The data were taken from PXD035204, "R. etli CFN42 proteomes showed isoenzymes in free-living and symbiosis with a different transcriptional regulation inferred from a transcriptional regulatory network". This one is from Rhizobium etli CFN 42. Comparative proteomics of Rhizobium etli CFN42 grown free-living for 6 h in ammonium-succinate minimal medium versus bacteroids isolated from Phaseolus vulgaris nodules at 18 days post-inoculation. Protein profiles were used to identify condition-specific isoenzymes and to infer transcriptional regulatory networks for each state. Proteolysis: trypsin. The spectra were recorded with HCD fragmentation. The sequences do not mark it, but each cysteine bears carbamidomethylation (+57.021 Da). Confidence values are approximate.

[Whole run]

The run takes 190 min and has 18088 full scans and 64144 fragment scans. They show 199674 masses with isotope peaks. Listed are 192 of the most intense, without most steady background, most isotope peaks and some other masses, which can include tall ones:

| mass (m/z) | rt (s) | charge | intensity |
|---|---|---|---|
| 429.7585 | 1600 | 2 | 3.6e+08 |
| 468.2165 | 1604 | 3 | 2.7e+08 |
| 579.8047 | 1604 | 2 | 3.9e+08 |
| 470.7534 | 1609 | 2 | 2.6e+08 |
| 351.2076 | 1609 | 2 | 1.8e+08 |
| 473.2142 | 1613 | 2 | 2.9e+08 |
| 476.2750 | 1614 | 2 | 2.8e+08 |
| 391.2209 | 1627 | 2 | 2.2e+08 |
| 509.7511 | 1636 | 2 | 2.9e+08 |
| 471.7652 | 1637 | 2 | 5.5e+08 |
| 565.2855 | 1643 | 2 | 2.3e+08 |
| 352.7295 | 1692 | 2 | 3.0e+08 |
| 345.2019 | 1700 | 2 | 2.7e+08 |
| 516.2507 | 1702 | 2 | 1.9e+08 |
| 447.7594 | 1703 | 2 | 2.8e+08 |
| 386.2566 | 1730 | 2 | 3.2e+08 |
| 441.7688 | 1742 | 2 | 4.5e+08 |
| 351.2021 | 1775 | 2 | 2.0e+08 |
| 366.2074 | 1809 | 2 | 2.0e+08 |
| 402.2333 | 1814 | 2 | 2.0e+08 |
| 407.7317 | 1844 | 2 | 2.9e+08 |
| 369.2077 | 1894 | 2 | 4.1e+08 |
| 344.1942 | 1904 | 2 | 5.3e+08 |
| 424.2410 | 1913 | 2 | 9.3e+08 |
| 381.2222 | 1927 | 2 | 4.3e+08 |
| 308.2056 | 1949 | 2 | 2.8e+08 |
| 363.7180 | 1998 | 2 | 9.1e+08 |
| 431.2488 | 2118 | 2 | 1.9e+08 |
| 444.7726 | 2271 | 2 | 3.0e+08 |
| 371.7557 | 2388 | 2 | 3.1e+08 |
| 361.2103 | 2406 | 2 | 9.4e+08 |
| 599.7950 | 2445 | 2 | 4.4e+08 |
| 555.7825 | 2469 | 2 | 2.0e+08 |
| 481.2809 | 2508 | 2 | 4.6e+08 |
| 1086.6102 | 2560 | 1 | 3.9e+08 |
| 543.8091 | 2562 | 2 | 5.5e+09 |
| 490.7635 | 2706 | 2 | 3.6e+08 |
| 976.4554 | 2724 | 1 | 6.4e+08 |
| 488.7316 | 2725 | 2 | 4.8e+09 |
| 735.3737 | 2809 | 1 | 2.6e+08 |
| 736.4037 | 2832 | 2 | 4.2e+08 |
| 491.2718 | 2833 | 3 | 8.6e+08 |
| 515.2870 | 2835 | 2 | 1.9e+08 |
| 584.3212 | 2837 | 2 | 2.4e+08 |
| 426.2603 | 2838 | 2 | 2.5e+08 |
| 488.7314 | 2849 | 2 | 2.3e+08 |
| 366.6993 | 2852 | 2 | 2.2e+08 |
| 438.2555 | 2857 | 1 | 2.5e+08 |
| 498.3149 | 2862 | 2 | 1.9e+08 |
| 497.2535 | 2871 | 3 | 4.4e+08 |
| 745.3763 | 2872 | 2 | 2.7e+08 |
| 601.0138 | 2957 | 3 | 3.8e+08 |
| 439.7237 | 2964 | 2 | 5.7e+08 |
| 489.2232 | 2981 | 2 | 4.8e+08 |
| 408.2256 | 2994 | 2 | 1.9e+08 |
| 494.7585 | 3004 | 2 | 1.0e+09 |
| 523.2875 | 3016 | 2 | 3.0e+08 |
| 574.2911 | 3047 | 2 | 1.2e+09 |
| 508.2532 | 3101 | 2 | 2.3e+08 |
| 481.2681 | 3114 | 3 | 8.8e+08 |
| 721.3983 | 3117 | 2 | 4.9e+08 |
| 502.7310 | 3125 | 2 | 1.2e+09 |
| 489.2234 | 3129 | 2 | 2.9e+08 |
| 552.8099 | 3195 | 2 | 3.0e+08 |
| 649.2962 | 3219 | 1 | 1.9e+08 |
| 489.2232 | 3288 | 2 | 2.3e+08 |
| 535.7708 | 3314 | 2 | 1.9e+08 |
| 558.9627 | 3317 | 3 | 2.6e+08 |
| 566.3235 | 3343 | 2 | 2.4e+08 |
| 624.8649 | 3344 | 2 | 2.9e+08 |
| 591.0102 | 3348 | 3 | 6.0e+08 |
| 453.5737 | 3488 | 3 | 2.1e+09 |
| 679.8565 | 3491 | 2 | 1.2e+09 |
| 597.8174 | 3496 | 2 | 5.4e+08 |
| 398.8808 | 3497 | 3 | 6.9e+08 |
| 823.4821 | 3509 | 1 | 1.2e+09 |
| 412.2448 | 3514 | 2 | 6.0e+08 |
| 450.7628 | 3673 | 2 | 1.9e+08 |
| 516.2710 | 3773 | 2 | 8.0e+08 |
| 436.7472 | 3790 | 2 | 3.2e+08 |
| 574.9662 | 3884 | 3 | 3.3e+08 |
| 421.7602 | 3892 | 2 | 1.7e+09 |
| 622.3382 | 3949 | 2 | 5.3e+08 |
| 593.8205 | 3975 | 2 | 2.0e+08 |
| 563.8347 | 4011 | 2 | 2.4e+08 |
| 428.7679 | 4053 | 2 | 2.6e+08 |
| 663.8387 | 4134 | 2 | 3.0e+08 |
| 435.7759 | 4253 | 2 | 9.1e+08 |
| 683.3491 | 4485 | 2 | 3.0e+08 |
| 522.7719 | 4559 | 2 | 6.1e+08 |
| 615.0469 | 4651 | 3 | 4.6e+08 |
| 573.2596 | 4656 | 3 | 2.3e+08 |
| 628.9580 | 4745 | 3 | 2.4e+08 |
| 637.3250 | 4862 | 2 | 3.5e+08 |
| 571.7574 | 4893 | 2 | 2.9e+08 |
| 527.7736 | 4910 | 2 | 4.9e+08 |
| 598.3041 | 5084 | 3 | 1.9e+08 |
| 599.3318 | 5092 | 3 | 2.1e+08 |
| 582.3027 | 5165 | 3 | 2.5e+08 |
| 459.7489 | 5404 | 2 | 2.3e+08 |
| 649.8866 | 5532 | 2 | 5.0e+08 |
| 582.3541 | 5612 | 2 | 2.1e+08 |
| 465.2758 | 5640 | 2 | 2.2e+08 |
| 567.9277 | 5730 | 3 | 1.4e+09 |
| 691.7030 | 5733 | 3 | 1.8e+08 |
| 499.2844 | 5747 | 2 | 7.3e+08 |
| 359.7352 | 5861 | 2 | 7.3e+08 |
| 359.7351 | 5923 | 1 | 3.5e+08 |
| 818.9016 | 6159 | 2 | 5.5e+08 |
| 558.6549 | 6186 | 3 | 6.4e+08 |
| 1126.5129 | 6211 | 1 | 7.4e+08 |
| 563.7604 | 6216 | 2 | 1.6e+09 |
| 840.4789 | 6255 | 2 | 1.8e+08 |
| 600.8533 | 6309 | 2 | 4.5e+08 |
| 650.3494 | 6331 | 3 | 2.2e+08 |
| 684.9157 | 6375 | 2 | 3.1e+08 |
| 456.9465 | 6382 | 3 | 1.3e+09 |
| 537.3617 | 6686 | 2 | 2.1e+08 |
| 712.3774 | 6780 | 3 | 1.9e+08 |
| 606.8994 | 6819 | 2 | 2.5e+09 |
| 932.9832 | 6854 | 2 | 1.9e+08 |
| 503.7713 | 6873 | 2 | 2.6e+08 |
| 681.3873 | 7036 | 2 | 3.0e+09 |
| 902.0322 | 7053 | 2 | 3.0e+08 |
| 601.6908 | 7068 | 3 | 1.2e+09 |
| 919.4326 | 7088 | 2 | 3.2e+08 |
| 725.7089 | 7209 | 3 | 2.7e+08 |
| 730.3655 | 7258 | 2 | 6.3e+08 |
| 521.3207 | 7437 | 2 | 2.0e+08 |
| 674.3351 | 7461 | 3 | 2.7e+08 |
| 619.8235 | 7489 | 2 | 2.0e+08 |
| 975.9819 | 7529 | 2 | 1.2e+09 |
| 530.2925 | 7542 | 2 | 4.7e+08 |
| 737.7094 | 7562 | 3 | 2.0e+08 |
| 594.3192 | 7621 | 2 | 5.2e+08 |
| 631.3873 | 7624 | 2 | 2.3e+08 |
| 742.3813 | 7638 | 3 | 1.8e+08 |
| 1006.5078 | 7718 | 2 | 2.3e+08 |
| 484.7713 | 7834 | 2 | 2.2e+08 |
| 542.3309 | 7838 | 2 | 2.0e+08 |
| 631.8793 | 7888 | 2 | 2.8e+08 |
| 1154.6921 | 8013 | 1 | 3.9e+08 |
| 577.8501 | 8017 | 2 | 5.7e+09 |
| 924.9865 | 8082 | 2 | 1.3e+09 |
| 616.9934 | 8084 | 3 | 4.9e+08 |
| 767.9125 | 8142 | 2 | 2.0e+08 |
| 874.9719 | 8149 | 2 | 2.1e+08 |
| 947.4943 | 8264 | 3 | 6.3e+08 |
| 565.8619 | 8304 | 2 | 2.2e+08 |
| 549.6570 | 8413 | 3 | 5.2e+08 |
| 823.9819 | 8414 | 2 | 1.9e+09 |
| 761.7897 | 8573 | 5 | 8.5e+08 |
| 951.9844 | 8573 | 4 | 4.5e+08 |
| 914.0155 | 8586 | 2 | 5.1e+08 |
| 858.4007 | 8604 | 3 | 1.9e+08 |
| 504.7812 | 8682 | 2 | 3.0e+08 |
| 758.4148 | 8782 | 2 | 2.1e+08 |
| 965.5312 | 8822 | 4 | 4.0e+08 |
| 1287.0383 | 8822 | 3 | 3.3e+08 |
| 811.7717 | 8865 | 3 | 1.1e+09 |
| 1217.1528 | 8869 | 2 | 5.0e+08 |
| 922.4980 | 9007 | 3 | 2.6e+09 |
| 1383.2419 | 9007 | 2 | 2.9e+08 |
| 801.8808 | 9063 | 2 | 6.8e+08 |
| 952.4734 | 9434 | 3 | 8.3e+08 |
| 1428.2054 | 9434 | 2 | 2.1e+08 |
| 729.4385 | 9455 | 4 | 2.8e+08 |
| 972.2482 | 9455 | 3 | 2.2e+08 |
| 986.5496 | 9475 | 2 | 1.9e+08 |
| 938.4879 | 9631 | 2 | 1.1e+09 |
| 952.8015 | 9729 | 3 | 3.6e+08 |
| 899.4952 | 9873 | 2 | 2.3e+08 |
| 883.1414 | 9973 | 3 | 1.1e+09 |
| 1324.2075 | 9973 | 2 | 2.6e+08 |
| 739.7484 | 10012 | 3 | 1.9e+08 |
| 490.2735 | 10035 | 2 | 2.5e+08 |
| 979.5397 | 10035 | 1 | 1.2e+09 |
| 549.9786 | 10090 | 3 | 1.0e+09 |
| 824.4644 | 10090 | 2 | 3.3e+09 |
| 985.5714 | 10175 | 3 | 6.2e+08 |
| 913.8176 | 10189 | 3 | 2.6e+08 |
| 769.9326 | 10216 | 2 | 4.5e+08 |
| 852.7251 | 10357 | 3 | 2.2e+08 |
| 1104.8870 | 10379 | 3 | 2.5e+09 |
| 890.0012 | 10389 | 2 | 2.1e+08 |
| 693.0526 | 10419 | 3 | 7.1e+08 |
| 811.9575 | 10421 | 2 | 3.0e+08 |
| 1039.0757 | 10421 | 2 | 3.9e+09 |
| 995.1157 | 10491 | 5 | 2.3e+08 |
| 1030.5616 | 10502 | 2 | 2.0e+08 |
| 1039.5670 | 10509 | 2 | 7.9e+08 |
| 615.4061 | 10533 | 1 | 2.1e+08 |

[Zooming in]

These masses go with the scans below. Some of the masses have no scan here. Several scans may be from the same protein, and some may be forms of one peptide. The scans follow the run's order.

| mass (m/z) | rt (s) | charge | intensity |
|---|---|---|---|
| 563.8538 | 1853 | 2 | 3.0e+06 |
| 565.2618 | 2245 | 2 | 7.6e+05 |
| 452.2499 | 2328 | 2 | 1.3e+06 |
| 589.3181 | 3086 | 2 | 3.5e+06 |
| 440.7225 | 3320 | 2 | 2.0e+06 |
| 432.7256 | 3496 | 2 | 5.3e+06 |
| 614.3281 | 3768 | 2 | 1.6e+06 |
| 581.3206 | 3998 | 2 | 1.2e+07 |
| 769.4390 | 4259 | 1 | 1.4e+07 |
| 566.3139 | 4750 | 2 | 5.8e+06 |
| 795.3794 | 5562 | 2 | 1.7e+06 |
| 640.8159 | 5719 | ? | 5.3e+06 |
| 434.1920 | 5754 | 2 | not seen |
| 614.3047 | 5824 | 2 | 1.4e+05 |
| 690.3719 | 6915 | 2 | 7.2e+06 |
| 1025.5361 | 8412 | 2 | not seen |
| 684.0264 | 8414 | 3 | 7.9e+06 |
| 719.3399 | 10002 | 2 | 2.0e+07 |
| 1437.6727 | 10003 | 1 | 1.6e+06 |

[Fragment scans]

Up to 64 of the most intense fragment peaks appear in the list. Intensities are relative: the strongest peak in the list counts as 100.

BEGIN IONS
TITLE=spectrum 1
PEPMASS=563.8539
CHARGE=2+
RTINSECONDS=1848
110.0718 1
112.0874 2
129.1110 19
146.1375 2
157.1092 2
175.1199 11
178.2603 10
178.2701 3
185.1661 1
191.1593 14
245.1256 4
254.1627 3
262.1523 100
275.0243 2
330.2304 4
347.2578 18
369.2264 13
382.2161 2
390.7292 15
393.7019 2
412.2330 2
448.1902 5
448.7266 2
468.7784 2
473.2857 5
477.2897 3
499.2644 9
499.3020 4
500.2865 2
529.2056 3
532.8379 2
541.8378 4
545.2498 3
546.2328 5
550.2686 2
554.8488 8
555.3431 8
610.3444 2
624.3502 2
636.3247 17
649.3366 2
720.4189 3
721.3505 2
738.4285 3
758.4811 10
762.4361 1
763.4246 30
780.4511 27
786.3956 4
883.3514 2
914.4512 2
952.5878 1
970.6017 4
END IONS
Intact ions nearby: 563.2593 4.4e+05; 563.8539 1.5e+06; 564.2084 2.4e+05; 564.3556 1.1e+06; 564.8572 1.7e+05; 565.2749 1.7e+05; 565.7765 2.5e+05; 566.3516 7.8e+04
Peaks accounted for: nothing assigned
Ranking: not identified

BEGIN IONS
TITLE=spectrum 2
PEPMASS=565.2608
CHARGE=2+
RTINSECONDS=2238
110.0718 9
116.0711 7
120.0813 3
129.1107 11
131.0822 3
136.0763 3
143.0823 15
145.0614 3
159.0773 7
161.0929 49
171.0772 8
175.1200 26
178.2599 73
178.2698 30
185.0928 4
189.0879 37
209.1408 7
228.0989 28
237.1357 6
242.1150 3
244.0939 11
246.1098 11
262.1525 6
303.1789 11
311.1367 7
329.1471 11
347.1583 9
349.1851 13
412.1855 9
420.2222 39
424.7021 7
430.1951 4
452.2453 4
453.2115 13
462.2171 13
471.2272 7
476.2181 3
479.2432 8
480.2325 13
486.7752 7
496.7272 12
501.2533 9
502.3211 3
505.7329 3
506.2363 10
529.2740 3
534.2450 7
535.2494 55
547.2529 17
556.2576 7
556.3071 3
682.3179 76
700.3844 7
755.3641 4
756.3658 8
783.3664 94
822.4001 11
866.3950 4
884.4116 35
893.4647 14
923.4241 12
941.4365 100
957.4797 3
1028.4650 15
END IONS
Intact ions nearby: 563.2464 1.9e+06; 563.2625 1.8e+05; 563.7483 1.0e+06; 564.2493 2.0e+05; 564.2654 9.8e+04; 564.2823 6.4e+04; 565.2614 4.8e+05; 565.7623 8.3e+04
Peaks accounted for: y1 175.1200 | y2 262.1525 | y3 349.1851 | y4 420.2222 | y5 535.2494 | y6 682.3179 | y7 783.3664 | y8 884.4116 | y9 941.4365 | y9(2+) 471.2272 | y10 1028.4650 | b2 189.0879 | b3 246.1098 | b4 347.1583 | y9-18 923.4241 | y9-18(2+) 462.2171 | y10-18(2+) 505.7329 | b2-18 171.0772 | b3-18 228.0989 | b4-18 329.1471 | b5-18 430.1951 | a2 161.0929 | parent-18(2+) 556.2576 | internal GT-28 131.0822 | internal SG 145.0614 | internal GT 159.0773 | immonium F 120.0813
Ranking:
1) TSGTTFDASSR - very strong
From: Dipeptide ABC transporter, substrate-binding protein (dppAch1, Q2KC86)

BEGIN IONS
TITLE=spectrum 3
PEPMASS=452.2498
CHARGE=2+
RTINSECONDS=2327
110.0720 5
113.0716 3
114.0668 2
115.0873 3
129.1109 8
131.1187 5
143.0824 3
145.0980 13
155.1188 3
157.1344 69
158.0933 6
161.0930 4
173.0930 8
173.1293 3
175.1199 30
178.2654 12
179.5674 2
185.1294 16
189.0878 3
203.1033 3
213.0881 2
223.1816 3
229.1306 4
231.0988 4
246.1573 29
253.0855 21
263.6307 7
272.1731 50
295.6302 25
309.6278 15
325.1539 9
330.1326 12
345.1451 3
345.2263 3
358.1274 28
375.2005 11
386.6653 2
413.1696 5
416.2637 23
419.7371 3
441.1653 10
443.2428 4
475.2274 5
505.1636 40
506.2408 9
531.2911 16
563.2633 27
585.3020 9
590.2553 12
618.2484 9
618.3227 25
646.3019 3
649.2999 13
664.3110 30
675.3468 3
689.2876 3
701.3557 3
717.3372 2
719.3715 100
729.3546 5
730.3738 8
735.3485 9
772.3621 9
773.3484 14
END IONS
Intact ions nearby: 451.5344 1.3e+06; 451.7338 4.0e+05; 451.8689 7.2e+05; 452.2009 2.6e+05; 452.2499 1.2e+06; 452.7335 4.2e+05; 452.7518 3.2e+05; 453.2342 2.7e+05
Peaks accounted for: y1 175.1199 | y3 345.2263 | y4 416.2637 | y5 531.2911 | y6 618.3227 | y7 719.3715 | b2 185.1294 | y1-17 158.0933 | y7-18 701.3557 | a2 157.1344 | parent-18(2+) 443.2428 | internal SDAA 345.1451
Ranking:
1) AITSDAAVR - strong
From: Dipeptide ABC transporter, substrate-binding protein (dppAch1, Q2KC86)

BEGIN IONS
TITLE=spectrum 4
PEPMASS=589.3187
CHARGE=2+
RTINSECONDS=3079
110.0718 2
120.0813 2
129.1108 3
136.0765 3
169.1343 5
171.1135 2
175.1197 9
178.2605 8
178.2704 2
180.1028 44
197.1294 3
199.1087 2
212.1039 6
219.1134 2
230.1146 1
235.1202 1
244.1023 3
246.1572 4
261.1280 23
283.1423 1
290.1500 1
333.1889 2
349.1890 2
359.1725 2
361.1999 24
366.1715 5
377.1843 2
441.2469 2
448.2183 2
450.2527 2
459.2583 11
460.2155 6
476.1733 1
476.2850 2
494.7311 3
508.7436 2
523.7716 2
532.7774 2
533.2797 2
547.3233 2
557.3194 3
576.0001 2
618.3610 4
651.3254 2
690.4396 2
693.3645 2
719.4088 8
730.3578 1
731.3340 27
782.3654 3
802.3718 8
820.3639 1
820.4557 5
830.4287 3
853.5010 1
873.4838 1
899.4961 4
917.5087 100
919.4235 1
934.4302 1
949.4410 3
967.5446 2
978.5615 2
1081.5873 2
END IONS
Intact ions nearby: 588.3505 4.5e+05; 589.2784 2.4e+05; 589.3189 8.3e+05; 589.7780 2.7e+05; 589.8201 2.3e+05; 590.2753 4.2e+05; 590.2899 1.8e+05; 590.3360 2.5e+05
Peaks accounted for: y1 175.1197 | y4 476.2850 | y5 547.3233 | y6 618.3610 | y7 719.4088 | y8 820.4557 | y9 917.5087 | y9(2+) 459.2583 | y10(2+) 532.7774 | b2 261.1280 | y9-18 899.4961 | y9-18(2+) 450.2527 | y10-18(2+) 523.7716 | b2-64 197.1294 | parent-64(2+) 557.3194 | internal PT-28 171.1135 | internal PT 199.1087 | y10(2+)+i 533.2797
Ranking:
1) LM(+15.99)PTTAATTVR - very strong
From: Hypothetical conserved protein (RHE_CH03121, Q2K5J9)

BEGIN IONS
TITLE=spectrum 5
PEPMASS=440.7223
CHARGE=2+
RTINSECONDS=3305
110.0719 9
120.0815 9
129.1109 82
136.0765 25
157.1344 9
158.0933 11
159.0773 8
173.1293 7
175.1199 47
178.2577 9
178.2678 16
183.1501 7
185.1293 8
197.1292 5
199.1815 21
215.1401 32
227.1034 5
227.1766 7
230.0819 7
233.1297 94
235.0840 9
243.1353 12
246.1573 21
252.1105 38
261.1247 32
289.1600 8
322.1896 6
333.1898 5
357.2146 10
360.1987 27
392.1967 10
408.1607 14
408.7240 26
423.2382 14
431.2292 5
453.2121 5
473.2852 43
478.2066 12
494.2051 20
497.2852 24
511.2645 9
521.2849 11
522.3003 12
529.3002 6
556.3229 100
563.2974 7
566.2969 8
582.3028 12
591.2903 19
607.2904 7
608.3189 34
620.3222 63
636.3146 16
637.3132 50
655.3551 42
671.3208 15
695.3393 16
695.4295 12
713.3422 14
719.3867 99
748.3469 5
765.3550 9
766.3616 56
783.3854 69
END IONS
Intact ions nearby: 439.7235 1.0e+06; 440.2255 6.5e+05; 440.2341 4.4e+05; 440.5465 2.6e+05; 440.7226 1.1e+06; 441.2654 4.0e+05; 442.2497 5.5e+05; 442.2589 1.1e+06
Peaks accounted for: y1 175.1199 | y2 246.1573 | y3 360.1987 | y4 473.2852 | y5 620.3222 | y6 783.3854 | y6(2+) 392.1967 | b2 261.1247 | b3 408.1607 | y1-17 158.0933 | y5-64 556.3229 | y6-64 719.3867 | y6-17 766.3616 | a2 233.1297 | parent-64(2+) 408.7240 | immonium Y 136.0765
Ranking:
1) PYM(+15.99)LNAR - very strong
From: Dipeptide ABC transporter, substrate-binding protein (dppAch1, Q2KC86)

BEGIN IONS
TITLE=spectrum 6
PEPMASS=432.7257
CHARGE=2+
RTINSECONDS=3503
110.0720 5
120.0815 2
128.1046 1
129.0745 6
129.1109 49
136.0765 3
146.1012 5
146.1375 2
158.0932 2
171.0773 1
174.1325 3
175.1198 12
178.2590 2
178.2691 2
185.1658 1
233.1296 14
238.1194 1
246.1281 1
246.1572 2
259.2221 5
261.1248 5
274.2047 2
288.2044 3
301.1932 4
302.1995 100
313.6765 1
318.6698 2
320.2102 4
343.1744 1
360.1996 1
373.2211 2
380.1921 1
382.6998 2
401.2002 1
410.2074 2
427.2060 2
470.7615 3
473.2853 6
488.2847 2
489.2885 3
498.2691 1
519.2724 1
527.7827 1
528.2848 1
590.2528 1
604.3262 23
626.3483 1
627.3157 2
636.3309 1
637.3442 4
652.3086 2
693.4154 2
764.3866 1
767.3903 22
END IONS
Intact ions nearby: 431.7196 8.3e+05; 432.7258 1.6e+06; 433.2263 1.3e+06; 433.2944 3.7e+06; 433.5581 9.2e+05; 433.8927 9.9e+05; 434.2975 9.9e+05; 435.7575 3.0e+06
Against scan 5, the neutral mass is about 15.99 Da lighter. Shared peaks include scan 5's b2, y1, y2, y3 and y4. Moved by the same mass: that scan's y5 to 604.3262, y6 to 767.3903.
Peaks accounted for: y1 175.1198 | y2 246.1572 | y3 360.1996 | y4 473.2853 | y5 604.3262 | y6 767.3903 | b2 261.1248 | y1-17 158.0932 | y3-17 343.1744 | a2 233.1296 | immonium Y 136.0765
Ranking:
1) PYMLNAR - very strong
From: Dipeptide ABC transporter, substrate-binding protein (dppAch1, Q2KC86)

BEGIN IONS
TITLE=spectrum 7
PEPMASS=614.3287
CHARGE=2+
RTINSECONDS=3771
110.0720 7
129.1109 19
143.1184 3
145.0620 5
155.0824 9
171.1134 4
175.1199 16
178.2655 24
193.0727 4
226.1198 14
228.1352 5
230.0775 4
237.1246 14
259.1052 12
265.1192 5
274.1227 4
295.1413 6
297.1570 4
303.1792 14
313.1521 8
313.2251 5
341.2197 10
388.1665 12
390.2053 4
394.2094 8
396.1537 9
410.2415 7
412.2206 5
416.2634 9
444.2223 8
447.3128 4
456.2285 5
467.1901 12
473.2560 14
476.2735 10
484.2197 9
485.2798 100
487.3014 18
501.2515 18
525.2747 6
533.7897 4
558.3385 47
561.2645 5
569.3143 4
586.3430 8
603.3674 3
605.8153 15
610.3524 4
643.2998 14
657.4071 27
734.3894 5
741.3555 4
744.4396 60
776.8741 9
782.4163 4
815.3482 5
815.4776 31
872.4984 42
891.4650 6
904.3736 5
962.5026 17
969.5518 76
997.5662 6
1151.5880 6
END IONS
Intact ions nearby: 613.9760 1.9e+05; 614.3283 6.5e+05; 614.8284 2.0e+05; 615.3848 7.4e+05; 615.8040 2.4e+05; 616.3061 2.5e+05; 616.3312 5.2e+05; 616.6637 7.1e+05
Peaks accounted for: y1 175.1199 | y3 303.1792 | y4 416.2634 | y5 487.3014 | y6 558.3385 | y7 657.4071 | y8 744.4396 | y9 815.4776 | y10 872.4984 | y11 969.5518 | y11(2+) 485.2798 | b2 145.0620 | b3 259.1052 | b6 484.2197 | b9 741.3555 | y11-18(2+) 476.2735 | y12-17(2+) 533.7897 | b5-17 396.1537 | b6-17 467.1901 | parent-17(2+) 605.8153 | internal VA-28 143.1184 | internal PG 155.0824 | internal VA 171.1134 | internal PGA 226.1198 | internal PGAS 313.1521 | internal PGASV 412.2206
Ranking:
1) SGNPGASVAAIGAR - very strong
From: Aminoglycoside N(3)-acetyltransferase (aacC1, Q2KB92)

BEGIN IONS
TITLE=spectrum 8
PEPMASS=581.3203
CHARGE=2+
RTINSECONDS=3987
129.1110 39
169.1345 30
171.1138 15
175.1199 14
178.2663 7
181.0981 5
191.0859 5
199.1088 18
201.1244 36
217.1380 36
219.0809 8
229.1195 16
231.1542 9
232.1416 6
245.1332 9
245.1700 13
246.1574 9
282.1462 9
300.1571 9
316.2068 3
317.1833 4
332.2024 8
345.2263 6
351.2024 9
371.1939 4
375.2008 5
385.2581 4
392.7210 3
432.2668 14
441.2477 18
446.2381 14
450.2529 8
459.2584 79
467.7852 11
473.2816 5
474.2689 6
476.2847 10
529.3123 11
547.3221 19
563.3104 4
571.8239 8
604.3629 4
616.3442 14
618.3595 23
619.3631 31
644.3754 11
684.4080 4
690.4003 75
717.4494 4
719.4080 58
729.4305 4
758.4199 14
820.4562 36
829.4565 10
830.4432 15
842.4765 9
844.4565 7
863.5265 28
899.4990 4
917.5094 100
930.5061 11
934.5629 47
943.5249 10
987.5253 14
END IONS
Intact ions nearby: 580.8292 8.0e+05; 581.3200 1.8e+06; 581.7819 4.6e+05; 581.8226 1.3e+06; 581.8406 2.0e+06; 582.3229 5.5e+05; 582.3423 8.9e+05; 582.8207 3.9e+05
Relative to scan 4, this peptide measures about 16.00 Da lighter. Recurring here: scan 4's y1, y4, y5, y6, y7, y8, y9 and y9(2+). Shifted by that mass: that scan's b2 to 245.1332.
Peaks accounted for: y1 175.1199 | y4 476.2847 | y5 547.3221 | y6 618.3595 | y7 719.4080 | y8 820.4562 | y9 917.5094 | y9(2+) 459.2584 | b2 245.1332 | b10 987.5253 | y5-18 529.3123 | y7-18(2+) 351.2024 | y9-18 899.4990 | y9-18(2+) 450.2529 | a2 217.1380 | internal PTT-18 282.1462 | internal PTT 300.1571 | internal PTTA 371.1939
Ranking:
1) LMPTTAATTVR - very strong
From: Hypothetical conserved protein (RHE_CH03121, Q2K5J9)

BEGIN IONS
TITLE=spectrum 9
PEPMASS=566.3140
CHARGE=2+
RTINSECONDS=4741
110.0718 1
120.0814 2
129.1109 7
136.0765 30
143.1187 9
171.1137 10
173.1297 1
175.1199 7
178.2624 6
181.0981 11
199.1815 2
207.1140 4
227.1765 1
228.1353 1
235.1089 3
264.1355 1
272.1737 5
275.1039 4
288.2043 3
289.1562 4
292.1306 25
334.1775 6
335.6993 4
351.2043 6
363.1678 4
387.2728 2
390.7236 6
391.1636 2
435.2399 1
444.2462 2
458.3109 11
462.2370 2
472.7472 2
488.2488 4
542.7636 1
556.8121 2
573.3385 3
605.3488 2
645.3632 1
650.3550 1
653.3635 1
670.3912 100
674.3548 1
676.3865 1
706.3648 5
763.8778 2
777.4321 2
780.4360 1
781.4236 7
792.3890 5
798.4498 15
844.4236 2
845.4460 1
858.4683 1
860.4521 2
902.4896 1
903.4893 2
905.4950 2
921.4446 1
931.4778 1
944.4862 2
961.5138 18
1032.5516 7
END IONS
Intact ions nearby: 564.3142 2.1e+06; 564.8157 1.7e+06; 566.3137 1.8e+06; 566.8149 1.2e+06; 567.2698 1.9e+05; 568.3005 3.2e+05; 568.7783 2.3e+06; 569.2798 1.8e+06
Peaks accounted for: y1 175.1199 | y2 288.2043 | y3 387.2728 | y4 458.3109 | y5 573.3385 | y6 670.3912 | y6(2+) 335.6993 | y7 798.4498 | y8 961.5138 | y9 1032.5516 | b2 171.1137 | b3 334.1775 | b4 462.2370 | b8 844.4236 | y6-17 653.3635 | y7-18 780.4360 | y7-17 781.4236 | y7-18(2+) 390.7236 | y8-17 944.4862 | y8-17(2+) 472.7472 | a2 143.1187 | internal AY-28 207.1140 | internal AY 235.1089 | internal YQ-28 264.1355 | internal YQ 292.1306 | internal AYQ 363.1678 | immonium Y 136.0765
Ranking:
1) VAYQPDAVIR - very strong
From: Dipeptide ABC transporter, substrate-binding protein (dppAch1, Q2KC86)

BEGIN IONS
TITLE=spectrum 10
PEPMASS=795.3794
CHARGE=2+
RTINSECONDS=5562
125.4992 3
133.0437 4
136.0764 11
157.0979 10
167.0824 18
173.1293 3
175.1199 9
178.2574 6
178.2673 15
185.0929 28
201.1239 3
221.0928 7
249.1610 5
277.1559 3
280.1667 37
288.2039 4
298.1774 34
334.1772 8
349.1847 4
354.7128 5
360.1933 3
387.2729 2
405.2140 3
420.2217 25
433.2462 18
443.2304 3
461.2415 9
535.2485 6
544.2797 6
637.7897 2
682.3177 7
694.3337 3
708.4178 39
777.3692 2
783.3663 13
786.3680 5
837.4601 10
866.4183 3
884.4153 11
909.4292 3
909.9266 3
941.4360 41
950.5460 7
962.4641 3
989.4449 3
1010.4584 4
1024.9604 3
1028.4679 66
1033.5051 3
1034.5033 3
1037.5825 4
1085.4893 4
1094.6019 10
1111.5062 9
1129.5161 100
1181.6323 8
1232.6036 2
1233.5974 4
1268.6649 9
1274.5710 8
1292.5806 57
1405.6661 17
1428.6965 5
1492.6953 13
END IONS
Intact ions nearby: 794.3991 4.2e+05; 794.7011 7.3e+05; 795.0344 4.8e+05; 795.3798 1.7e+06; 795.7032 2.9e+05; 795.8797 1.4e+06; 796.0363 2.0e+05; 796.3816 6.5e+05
Compared with scan 2, the neutral mass is about 460.24 Da heavier. The peaks in common include scan 2's y3, y4, y5, y6, y7, y8, y9 and y10.
Peaks accounted for: y1 175.1199 | y3 349.1847 | y4 420.2217 | y5 535.2485 | y6 682.3177 | y7 783.3663 | y8 884.4153 | y9 941.4360 | y10 1028.4679 | y11 1129.5161 | y12 1292.5806 | y13 1405.6661 | y14 1492.6953 | b2 185.0929 | b3 298.1774 | b4 461.2415 | y10-18 1010.4584 | y11-18 1111.5062 | y12-18 1274.5710 | y12-18(2+) 637.7897 | y13-18(2+) 694.3337 | b2-18 167.0824 | b3-18 280.1667 | b4-18 443.2304 | b5-18 544.2797 | a2 157.0979 | a4 433.2462 | parent-18(2+) 786.3680 | internal SL-28 173.1293 | internal SL 201.1239 | internal LY-28 249.1610 | internal LY 277.1559 | immonium Y 136.0764
Ranking:
1) PSLYTSGTTFDASSR - very strong
From: Dipeptide ABC transporter, substrate-binding protein (dppAch1, Q2KC86)

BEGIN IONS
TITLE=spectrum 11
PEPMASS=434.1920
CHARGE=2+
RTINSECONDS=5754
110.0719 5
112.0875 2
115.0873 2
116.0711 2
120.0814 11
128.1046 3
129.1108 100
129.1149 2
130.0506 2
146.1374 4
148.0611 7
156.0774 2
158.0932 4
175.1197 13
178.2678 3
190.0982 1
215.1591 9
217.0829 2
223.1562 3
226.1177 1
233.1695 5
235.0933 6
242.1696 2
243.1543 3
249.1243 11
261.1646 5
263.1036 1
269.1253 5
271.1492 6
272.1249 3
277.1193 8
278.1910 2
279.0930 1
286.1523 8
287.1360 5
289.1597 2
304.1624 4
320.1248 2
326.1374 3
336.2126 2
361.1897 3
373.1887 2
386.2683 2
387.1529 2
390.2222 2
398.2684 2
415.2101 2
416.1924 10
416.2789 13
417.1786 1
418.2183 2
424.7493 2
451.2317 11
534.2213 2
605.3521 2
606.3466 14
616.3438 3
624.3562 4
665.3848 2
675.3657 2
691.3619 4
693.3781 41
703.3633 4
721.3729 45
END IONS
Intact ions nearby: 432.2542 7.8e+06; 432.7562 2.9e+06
Peaks accounted for: y1 148.0611 | y2 235.0933 | b2 263.1036 | b3 320.1248 | b5 534.2213 | y1-18 130.0506 | y2-18 217.0829 | immonium F 120.0814
Ranking:
1) FDGVDVSE - moderate
From: Dipeptide ABC transporter, substrate-binding protein (dppAch1, Q2KC86), if the peptide is right

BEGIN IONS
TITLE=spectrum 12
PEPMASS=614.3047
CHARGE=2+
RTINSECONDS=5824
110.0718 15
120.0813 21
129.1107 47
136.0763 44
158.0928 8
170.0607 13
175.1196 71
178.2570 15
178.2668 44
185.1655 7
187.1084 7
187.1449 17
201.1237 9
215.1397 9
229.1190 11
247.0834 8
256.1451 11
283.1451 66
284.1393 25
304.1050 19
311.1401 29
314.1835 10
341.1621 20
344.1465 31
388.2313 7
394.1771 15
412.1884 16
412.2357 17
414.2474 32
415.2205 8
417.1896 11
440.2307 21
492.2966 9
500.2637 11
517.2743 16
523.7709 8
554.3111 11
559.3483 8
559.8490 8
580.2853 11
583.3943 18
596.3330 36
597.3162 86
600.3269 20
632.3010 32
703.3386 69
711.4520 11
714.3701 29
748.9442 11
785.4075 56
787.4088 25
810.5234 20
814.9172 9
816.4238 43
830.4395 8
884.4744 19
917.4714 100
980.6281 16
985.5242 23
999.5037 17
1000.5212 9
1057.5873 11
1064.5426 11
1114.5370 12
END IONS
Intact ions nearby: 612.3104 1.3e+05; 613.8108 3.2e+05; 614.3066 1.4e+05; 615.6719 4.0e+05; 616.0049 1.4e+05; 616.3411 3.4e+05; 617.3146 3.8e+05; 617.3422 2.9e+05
Peaks accounted for: y1 175.1196 | y4 388.2313 | y5 517.2743 | y6 632.3010 | y7 703.3386 | y8 816.4238 | y9 917.4714 | y10 1064.5426 | b2 311.1401 | b3 412.1884 | y1-17 158.0928 | y10-18(2+) 523.7709 | b3-18 394.1771 | a2 283.1451 | immonium F 120.0813 | immonium Y 136.0763
Ranking:
1) YFTLADEAAAR - very strong
From: Probable transcriptional regulator protein, ArsR family (RHE_CH00992, Q2KBI3)
Apparently also in the isolation window: LDDVANWPAAR, charge 2, m/z 614.31; its peaks: b2 229.1190 | b3 344.1465 | y4 414.2474 | y5 600.3269 | y6 714.3701 | y7 785.4075 | y8 884.4744 | y9 999.5037 | y10 1114.5370

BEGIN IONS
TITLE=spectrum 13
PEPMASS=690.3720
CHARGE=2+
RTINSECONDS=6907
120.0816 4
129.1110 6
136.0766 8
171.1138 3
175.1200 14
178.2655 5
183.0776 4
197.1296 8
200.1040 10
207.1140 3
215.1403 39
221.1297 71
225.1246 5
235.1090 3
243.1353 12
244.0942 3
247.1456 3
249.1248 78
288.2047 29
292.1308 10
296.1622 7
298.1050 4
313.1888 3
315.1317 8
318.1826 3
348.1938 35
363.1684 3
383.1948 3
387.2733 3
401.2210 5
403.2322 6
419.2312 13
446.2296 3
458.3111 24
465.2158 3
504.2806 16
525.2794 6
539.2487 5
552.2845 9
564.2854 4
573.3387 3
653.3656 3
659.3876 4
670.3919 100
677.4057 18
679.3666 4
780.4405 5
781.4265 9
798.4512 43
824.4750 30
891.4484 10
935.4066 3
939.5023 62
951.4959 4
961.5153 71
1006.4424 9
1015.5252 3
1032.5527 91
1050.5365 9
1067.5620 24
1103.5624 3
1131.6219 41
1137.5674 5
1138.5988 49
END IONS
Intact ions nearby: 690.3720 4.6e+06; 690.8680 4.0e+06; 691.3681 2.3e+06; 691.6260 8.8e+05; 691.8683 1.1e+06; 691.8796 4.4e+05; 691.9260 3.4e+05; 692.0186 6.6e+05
Against scan 9, the neutral mass is about 248.12 Da heavier. Recurring here: that scan's y2, y3, y4, y5, y6, y7, y8 and y9. Shifted by that mass: scan 9's b2 to 419.2312 (b4 here).
Peaks accounted for: y1 175.1200 | y2 288.2047 | y3 387.2733 | y4 458.3111 | y5 573.3387 | y6 670.3919 | y7 798.4512 | y8 961.5153 | y9 1032.5527 | y10 1131.6219 | b2 249.1248 | b3 348.1938 | b4 419.2312 | y6-17 653.3656 | y7-18 780.4405 | y7-17 781.4265 | y9-17 1015.5252 | b4-18 401.2210 | b5-18 564.2854 | a2 221.1297 | internal VA 171.1138 | internal AY-28 207.1140 | internal AY 235.1090 | internal FV 247.1456 | internal YQ 292.1308 | internal FVA 318.1826 | internal AYQ 363.1684 | internal PDAV 383.1948 | immonium F 120.0816 | immonium Y 136.0766
Ranking:
1) TFVAYQPDAVIR - very strong
From: Dipeptide ABC transporter, substrate-binding protein (dppAch1, Q2KC86)

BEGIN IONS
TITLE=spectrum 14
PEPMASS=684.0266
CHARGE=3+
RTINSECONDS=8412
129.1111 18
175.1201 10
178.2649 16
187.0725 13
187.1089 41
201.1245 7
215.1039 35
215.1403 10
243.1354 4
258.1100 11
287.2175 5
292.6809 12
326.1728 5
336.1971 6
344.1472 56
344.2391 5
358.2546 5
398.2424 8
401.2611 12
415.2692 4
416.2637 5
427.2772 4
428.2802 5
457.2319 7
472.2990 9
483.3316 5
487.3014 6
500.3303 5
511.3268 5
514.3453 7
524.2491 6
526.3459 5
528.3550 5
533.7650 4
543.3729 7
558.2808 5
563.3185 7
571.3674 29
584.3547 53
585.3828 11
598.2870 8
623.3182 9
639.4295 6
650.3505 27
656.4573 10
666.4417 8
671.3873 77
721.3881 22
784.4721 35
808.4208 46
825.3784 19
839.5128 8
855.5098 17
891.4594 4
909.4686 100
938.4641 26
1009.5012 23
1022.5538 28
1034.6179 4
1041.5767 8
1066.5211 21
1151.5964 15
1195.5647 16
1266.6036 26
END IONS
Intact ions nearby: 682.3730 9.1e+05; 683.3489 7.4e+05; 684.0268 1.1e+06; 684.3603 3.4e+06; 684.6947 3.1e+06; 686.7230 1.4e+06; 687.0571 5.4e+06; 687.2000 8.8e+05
Peaks accounted for: y1 175.1201 | y4 416.2637 | y5 487.3014 | y6 584.3547 | y6(2+) 292.6809 | y7 671.3873 | y7(2+) 336.1971 | y8 784.4721 | y9 855.5098 | y11 1041.5767 | b5 524.2491 | b6 623.3182 | b8 825.3784 | b9 938.4641 | b10 1009.5012 | b11 1066.5211 | b11(2+) 533.7650 | b12 1195.5647 | b12(2+) 598.2870 | b13 1266.6036 | a2 201.1245 | internal AGE 258.1100
Ranking:
1) DLSAHVSDIAGEAISPAGLAR - very strong
From: Probable bifunctional 2-hydroxyhepta-2,4-diene-1,7-dioate isomerase/5-carboxymethyl-2-oxo-hex-3-ene-1, 7-dioatedecarboxylase (RHE_CH00016, Q2KE87)
Apparently also in the isolation window: DVEITSASTTSVR, charge 2, m/z 683.35; its peaks: b2 215.1039 | b3 344.1472 | b4 457.2319 | b5 558.2808 | y5 563.3185 | y6 650.3505 | y7 721.3881 | y8 808.4208 | y9 909.4686 | y10 1022.5538 | y11 1151.5964

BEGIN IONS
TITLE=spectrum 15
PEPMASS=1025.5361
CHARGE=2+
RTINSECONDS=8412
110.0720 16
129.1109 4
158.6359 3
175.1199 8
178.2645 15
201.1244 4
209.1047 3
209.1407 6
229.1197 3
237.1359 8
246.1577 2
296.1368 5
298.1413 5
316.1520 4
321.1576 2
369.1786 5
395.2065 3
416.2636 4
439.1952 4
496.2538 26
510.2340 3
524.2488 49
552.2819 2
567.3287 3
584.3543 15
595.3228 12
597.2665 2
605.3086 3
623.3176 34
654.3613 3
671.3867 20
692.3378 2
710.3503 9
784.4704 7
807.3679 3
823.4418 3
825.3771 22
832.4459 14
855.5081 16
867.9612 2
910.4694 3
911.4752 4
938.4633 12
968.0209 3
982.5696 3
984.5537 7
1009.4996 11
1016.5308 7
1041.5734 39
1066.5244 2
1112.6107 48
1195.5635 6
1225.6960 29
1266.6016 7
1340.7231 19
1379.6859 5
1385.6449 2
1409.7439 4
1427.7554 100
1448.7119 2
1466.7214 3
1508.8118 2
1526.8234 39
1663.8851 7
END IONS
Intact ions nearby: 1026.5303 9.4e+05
The same neutral mass as scan 14, at another charge and at about the same time. The peaks in common include scan 14's b13, y1, y4, y6, y7, y8, y9 and y11.
Peaks accounted for: y1 175.1199 | y2 246.1577 | y4 416.2636 | y6 584.3543 | y7 671.3867 | y8 784.4704 | y9 855.5081 | y10 984.5537 | y11 1041.5734 | y12 1112.6107 | y13 1225.6960 | y14 1340.7231 | y15 1427.7554 | y16 1526.8234 | y17 1663.8851 | y17(2+) 832.4459 | y18(2+) 867.9612 | y19(2+) 911.4752 | y20(2+) 968.0209 | b2 229.1197 | b3 316.1520 | b5 524.2488 | b6 623.3176 | b7 710.3503 | b8 825.3771 | b9 938.4633 | b10 1009.4996 | b11 1066.5244 | b12 1195.5635 | b13 1266.6016 | b14 1379.6859 | b15 1466.7214 | y6-17 567.3287 | y7-17 654.3613 | y15-18 1409.7439 | y16-18 1508.8118 | y17-18(2+) 823.4418 | b3-18 298.1413 | b4-18 369.1786 | b6-18 605.3086 | b7-18 692.3378 | b8-18 807.3679 | b15-18 1448.7119 | a2 201.1244 | a5 496.2538 | a6 595.3228 | a9 910.4694 | parent-18(2+) 1016.5308 | internal AH 209.1047 | internal HV-28 209.1407 | internal HV 237.1359 | internal SAH 296.1368 | internal SAHV 395.2065 | internal HVSD 439.1952 | immonium H 110.0720
Ranking:
1) DLSAHVSDIAGEAISPAGLAR - very strong
From: Probable bifunctional 2-hydroxyhepta-2,4-diene-1,7-dioate isomerase/5-carboxymethyl-2-oxo-hex-3-ene-1, 7-dioatedecarboxylase (RHE_CH00016, Q2KE87)

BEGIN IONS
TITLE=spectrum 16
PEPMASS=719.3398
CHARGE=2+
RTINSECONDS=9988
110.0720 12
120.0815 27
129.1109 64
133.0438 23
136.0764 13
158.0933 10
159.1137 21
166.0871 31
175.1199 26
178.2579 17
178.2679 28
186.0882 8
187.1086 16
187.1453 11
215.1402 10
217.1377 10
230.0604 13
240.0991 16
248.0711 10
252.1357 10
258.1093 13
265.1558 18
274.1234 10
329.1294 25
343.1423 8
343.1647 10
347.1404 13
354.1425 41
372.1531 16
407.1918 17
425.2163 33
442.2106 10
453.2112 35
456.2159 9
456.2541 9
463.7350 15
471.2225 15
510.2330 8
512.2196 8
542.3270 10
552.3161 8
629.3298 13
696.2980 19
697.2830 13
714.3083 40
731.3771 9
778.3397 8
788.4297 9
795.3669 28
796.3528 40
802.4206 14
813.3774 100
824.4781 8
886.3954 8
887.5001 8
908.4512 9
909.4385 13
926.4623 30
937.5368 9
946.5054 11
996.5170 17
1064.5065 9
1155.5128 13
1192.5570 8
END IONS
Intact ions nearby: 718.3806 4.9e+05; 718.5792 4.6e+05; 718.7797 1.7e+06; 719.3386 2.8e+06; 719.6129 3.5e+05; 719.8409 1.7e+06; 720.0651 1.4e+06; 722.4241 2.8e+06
Peaks accounted for: y1 166.0871 | y2 265.1558 | y4 512.2196 | b2 258.1093 | b3 372.1531 | b4 471.2225 | b7 714.3083 | b8 813.3774 | b9 926.4623 | b2-18 240.0991 | b3-18 354.1425 | b4-18 453.2112 | b5-18 510.2330 | b7-18 696.2980 | b7-17 697.2830 | b8-18 795.3669 | b8-17 796.3528 | b9-18 908.4512 | b9-17 909.4385 | b11-18 1155.5128 | internal SV-28 159.1137 | internal SV 187.1086 | internal CS-18 230.0604 | internal CS 248.0711 | internal LC 274.1234 | internal CSV-18 329.1294 | internal VGGE 343.1647 | internal CSV 347.1404 | immonium F 120.0815 | immonium C(cam) 133.0438
Ranking:
1) EQNVGGEVLCSVF - very strong
From: Small ribosomal subunit protein uS8 (rpsH, Q2K9K2)

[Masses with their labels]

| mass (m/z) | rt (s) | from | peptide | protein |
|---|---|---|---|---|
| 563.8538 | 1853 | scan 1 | unknown | - |
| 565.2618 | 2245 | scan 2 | TSGTTFDASSR | dppAch1 |
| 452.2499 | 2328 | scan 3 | AITSDAAVR | dppAch1 |
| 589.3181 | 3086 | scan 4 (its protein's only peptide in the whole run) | LM(+15.99)PTTAATTVR | Hypothetical conserved protein (Q2K5J9) (rests on one peptide) |
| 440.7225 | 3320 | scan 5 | PYM(+15.99)LNAR | dppAch1 |
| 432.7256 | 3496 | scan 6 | PYMLNAR | dppAch1 |
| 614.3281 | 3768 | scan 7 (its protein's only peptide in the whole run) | SGNPGASVAAIGAR | aacC1 (rests on one peptide) |
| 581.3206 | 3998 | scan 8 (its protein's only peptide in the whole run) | LMPTTAATTVR | Hypothetical conserved protein (Q2K5J9) (rests on one peptide) |
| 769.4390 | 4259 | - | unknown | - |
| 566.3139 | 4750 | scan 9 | VAYQPDAVIR | dppAch1 |
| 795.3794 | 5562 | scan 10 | PSLYTSGTTFDASSR | dppAch1 |
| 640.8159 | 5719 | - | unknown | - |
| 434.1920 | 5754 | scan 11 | FDGVDVSE (uncertain) | dppAch1, if the peptide is right |
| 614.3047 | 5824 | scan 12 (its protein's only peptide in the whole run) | YFTLADEAAAR | Probable transcriptional regulator protein, ArsR family (Q2KBI3) (rests on one peptide) |
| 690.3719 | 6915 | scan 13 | TFVAYQPDAVIR | dppAch1 |
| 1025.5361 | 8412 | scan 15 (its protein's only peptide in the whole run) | DLSAHVSDIAGEAISPAGLAR | Probable bifunctional 2-hydroxyhepta-2,4-diene-1,7-dioate isomerase/5-carboxymethyl-2-oxo-hex-3-ene-1, 7-dioatedecarboxylase (Q2KE87) (rests on one peptide) |
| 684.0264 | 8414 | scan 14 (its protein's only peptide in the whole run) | DLSAHVSDIAGEAISPAGLAR | Probable bifunctional 2-hydroxyhepta-2,4-diene-1,7-dioate isomerase/5-carboxymethyl-2-oxo-hex-3-ene-1, 7-dioatedecarboxylase (Q2KE87) (rests on one peptide) |
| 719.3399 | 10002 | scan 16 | EQNVGGEVLCSVF | rpsH |
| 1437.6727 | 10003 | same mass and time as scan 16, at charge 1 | EQNVGGEVLCSVF | rpsH |

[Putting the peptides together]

- Scans 2, 3, 5, 6, 9, 10 and 13: 6 peptides of Dipeptide ABC transporter, substrate-binding protein (dppAch1, Q2KC86). These scans cover residues 39-53, 210-221, 241-249 and 379-385 of its 531 residues. Scan 11 may belong here too.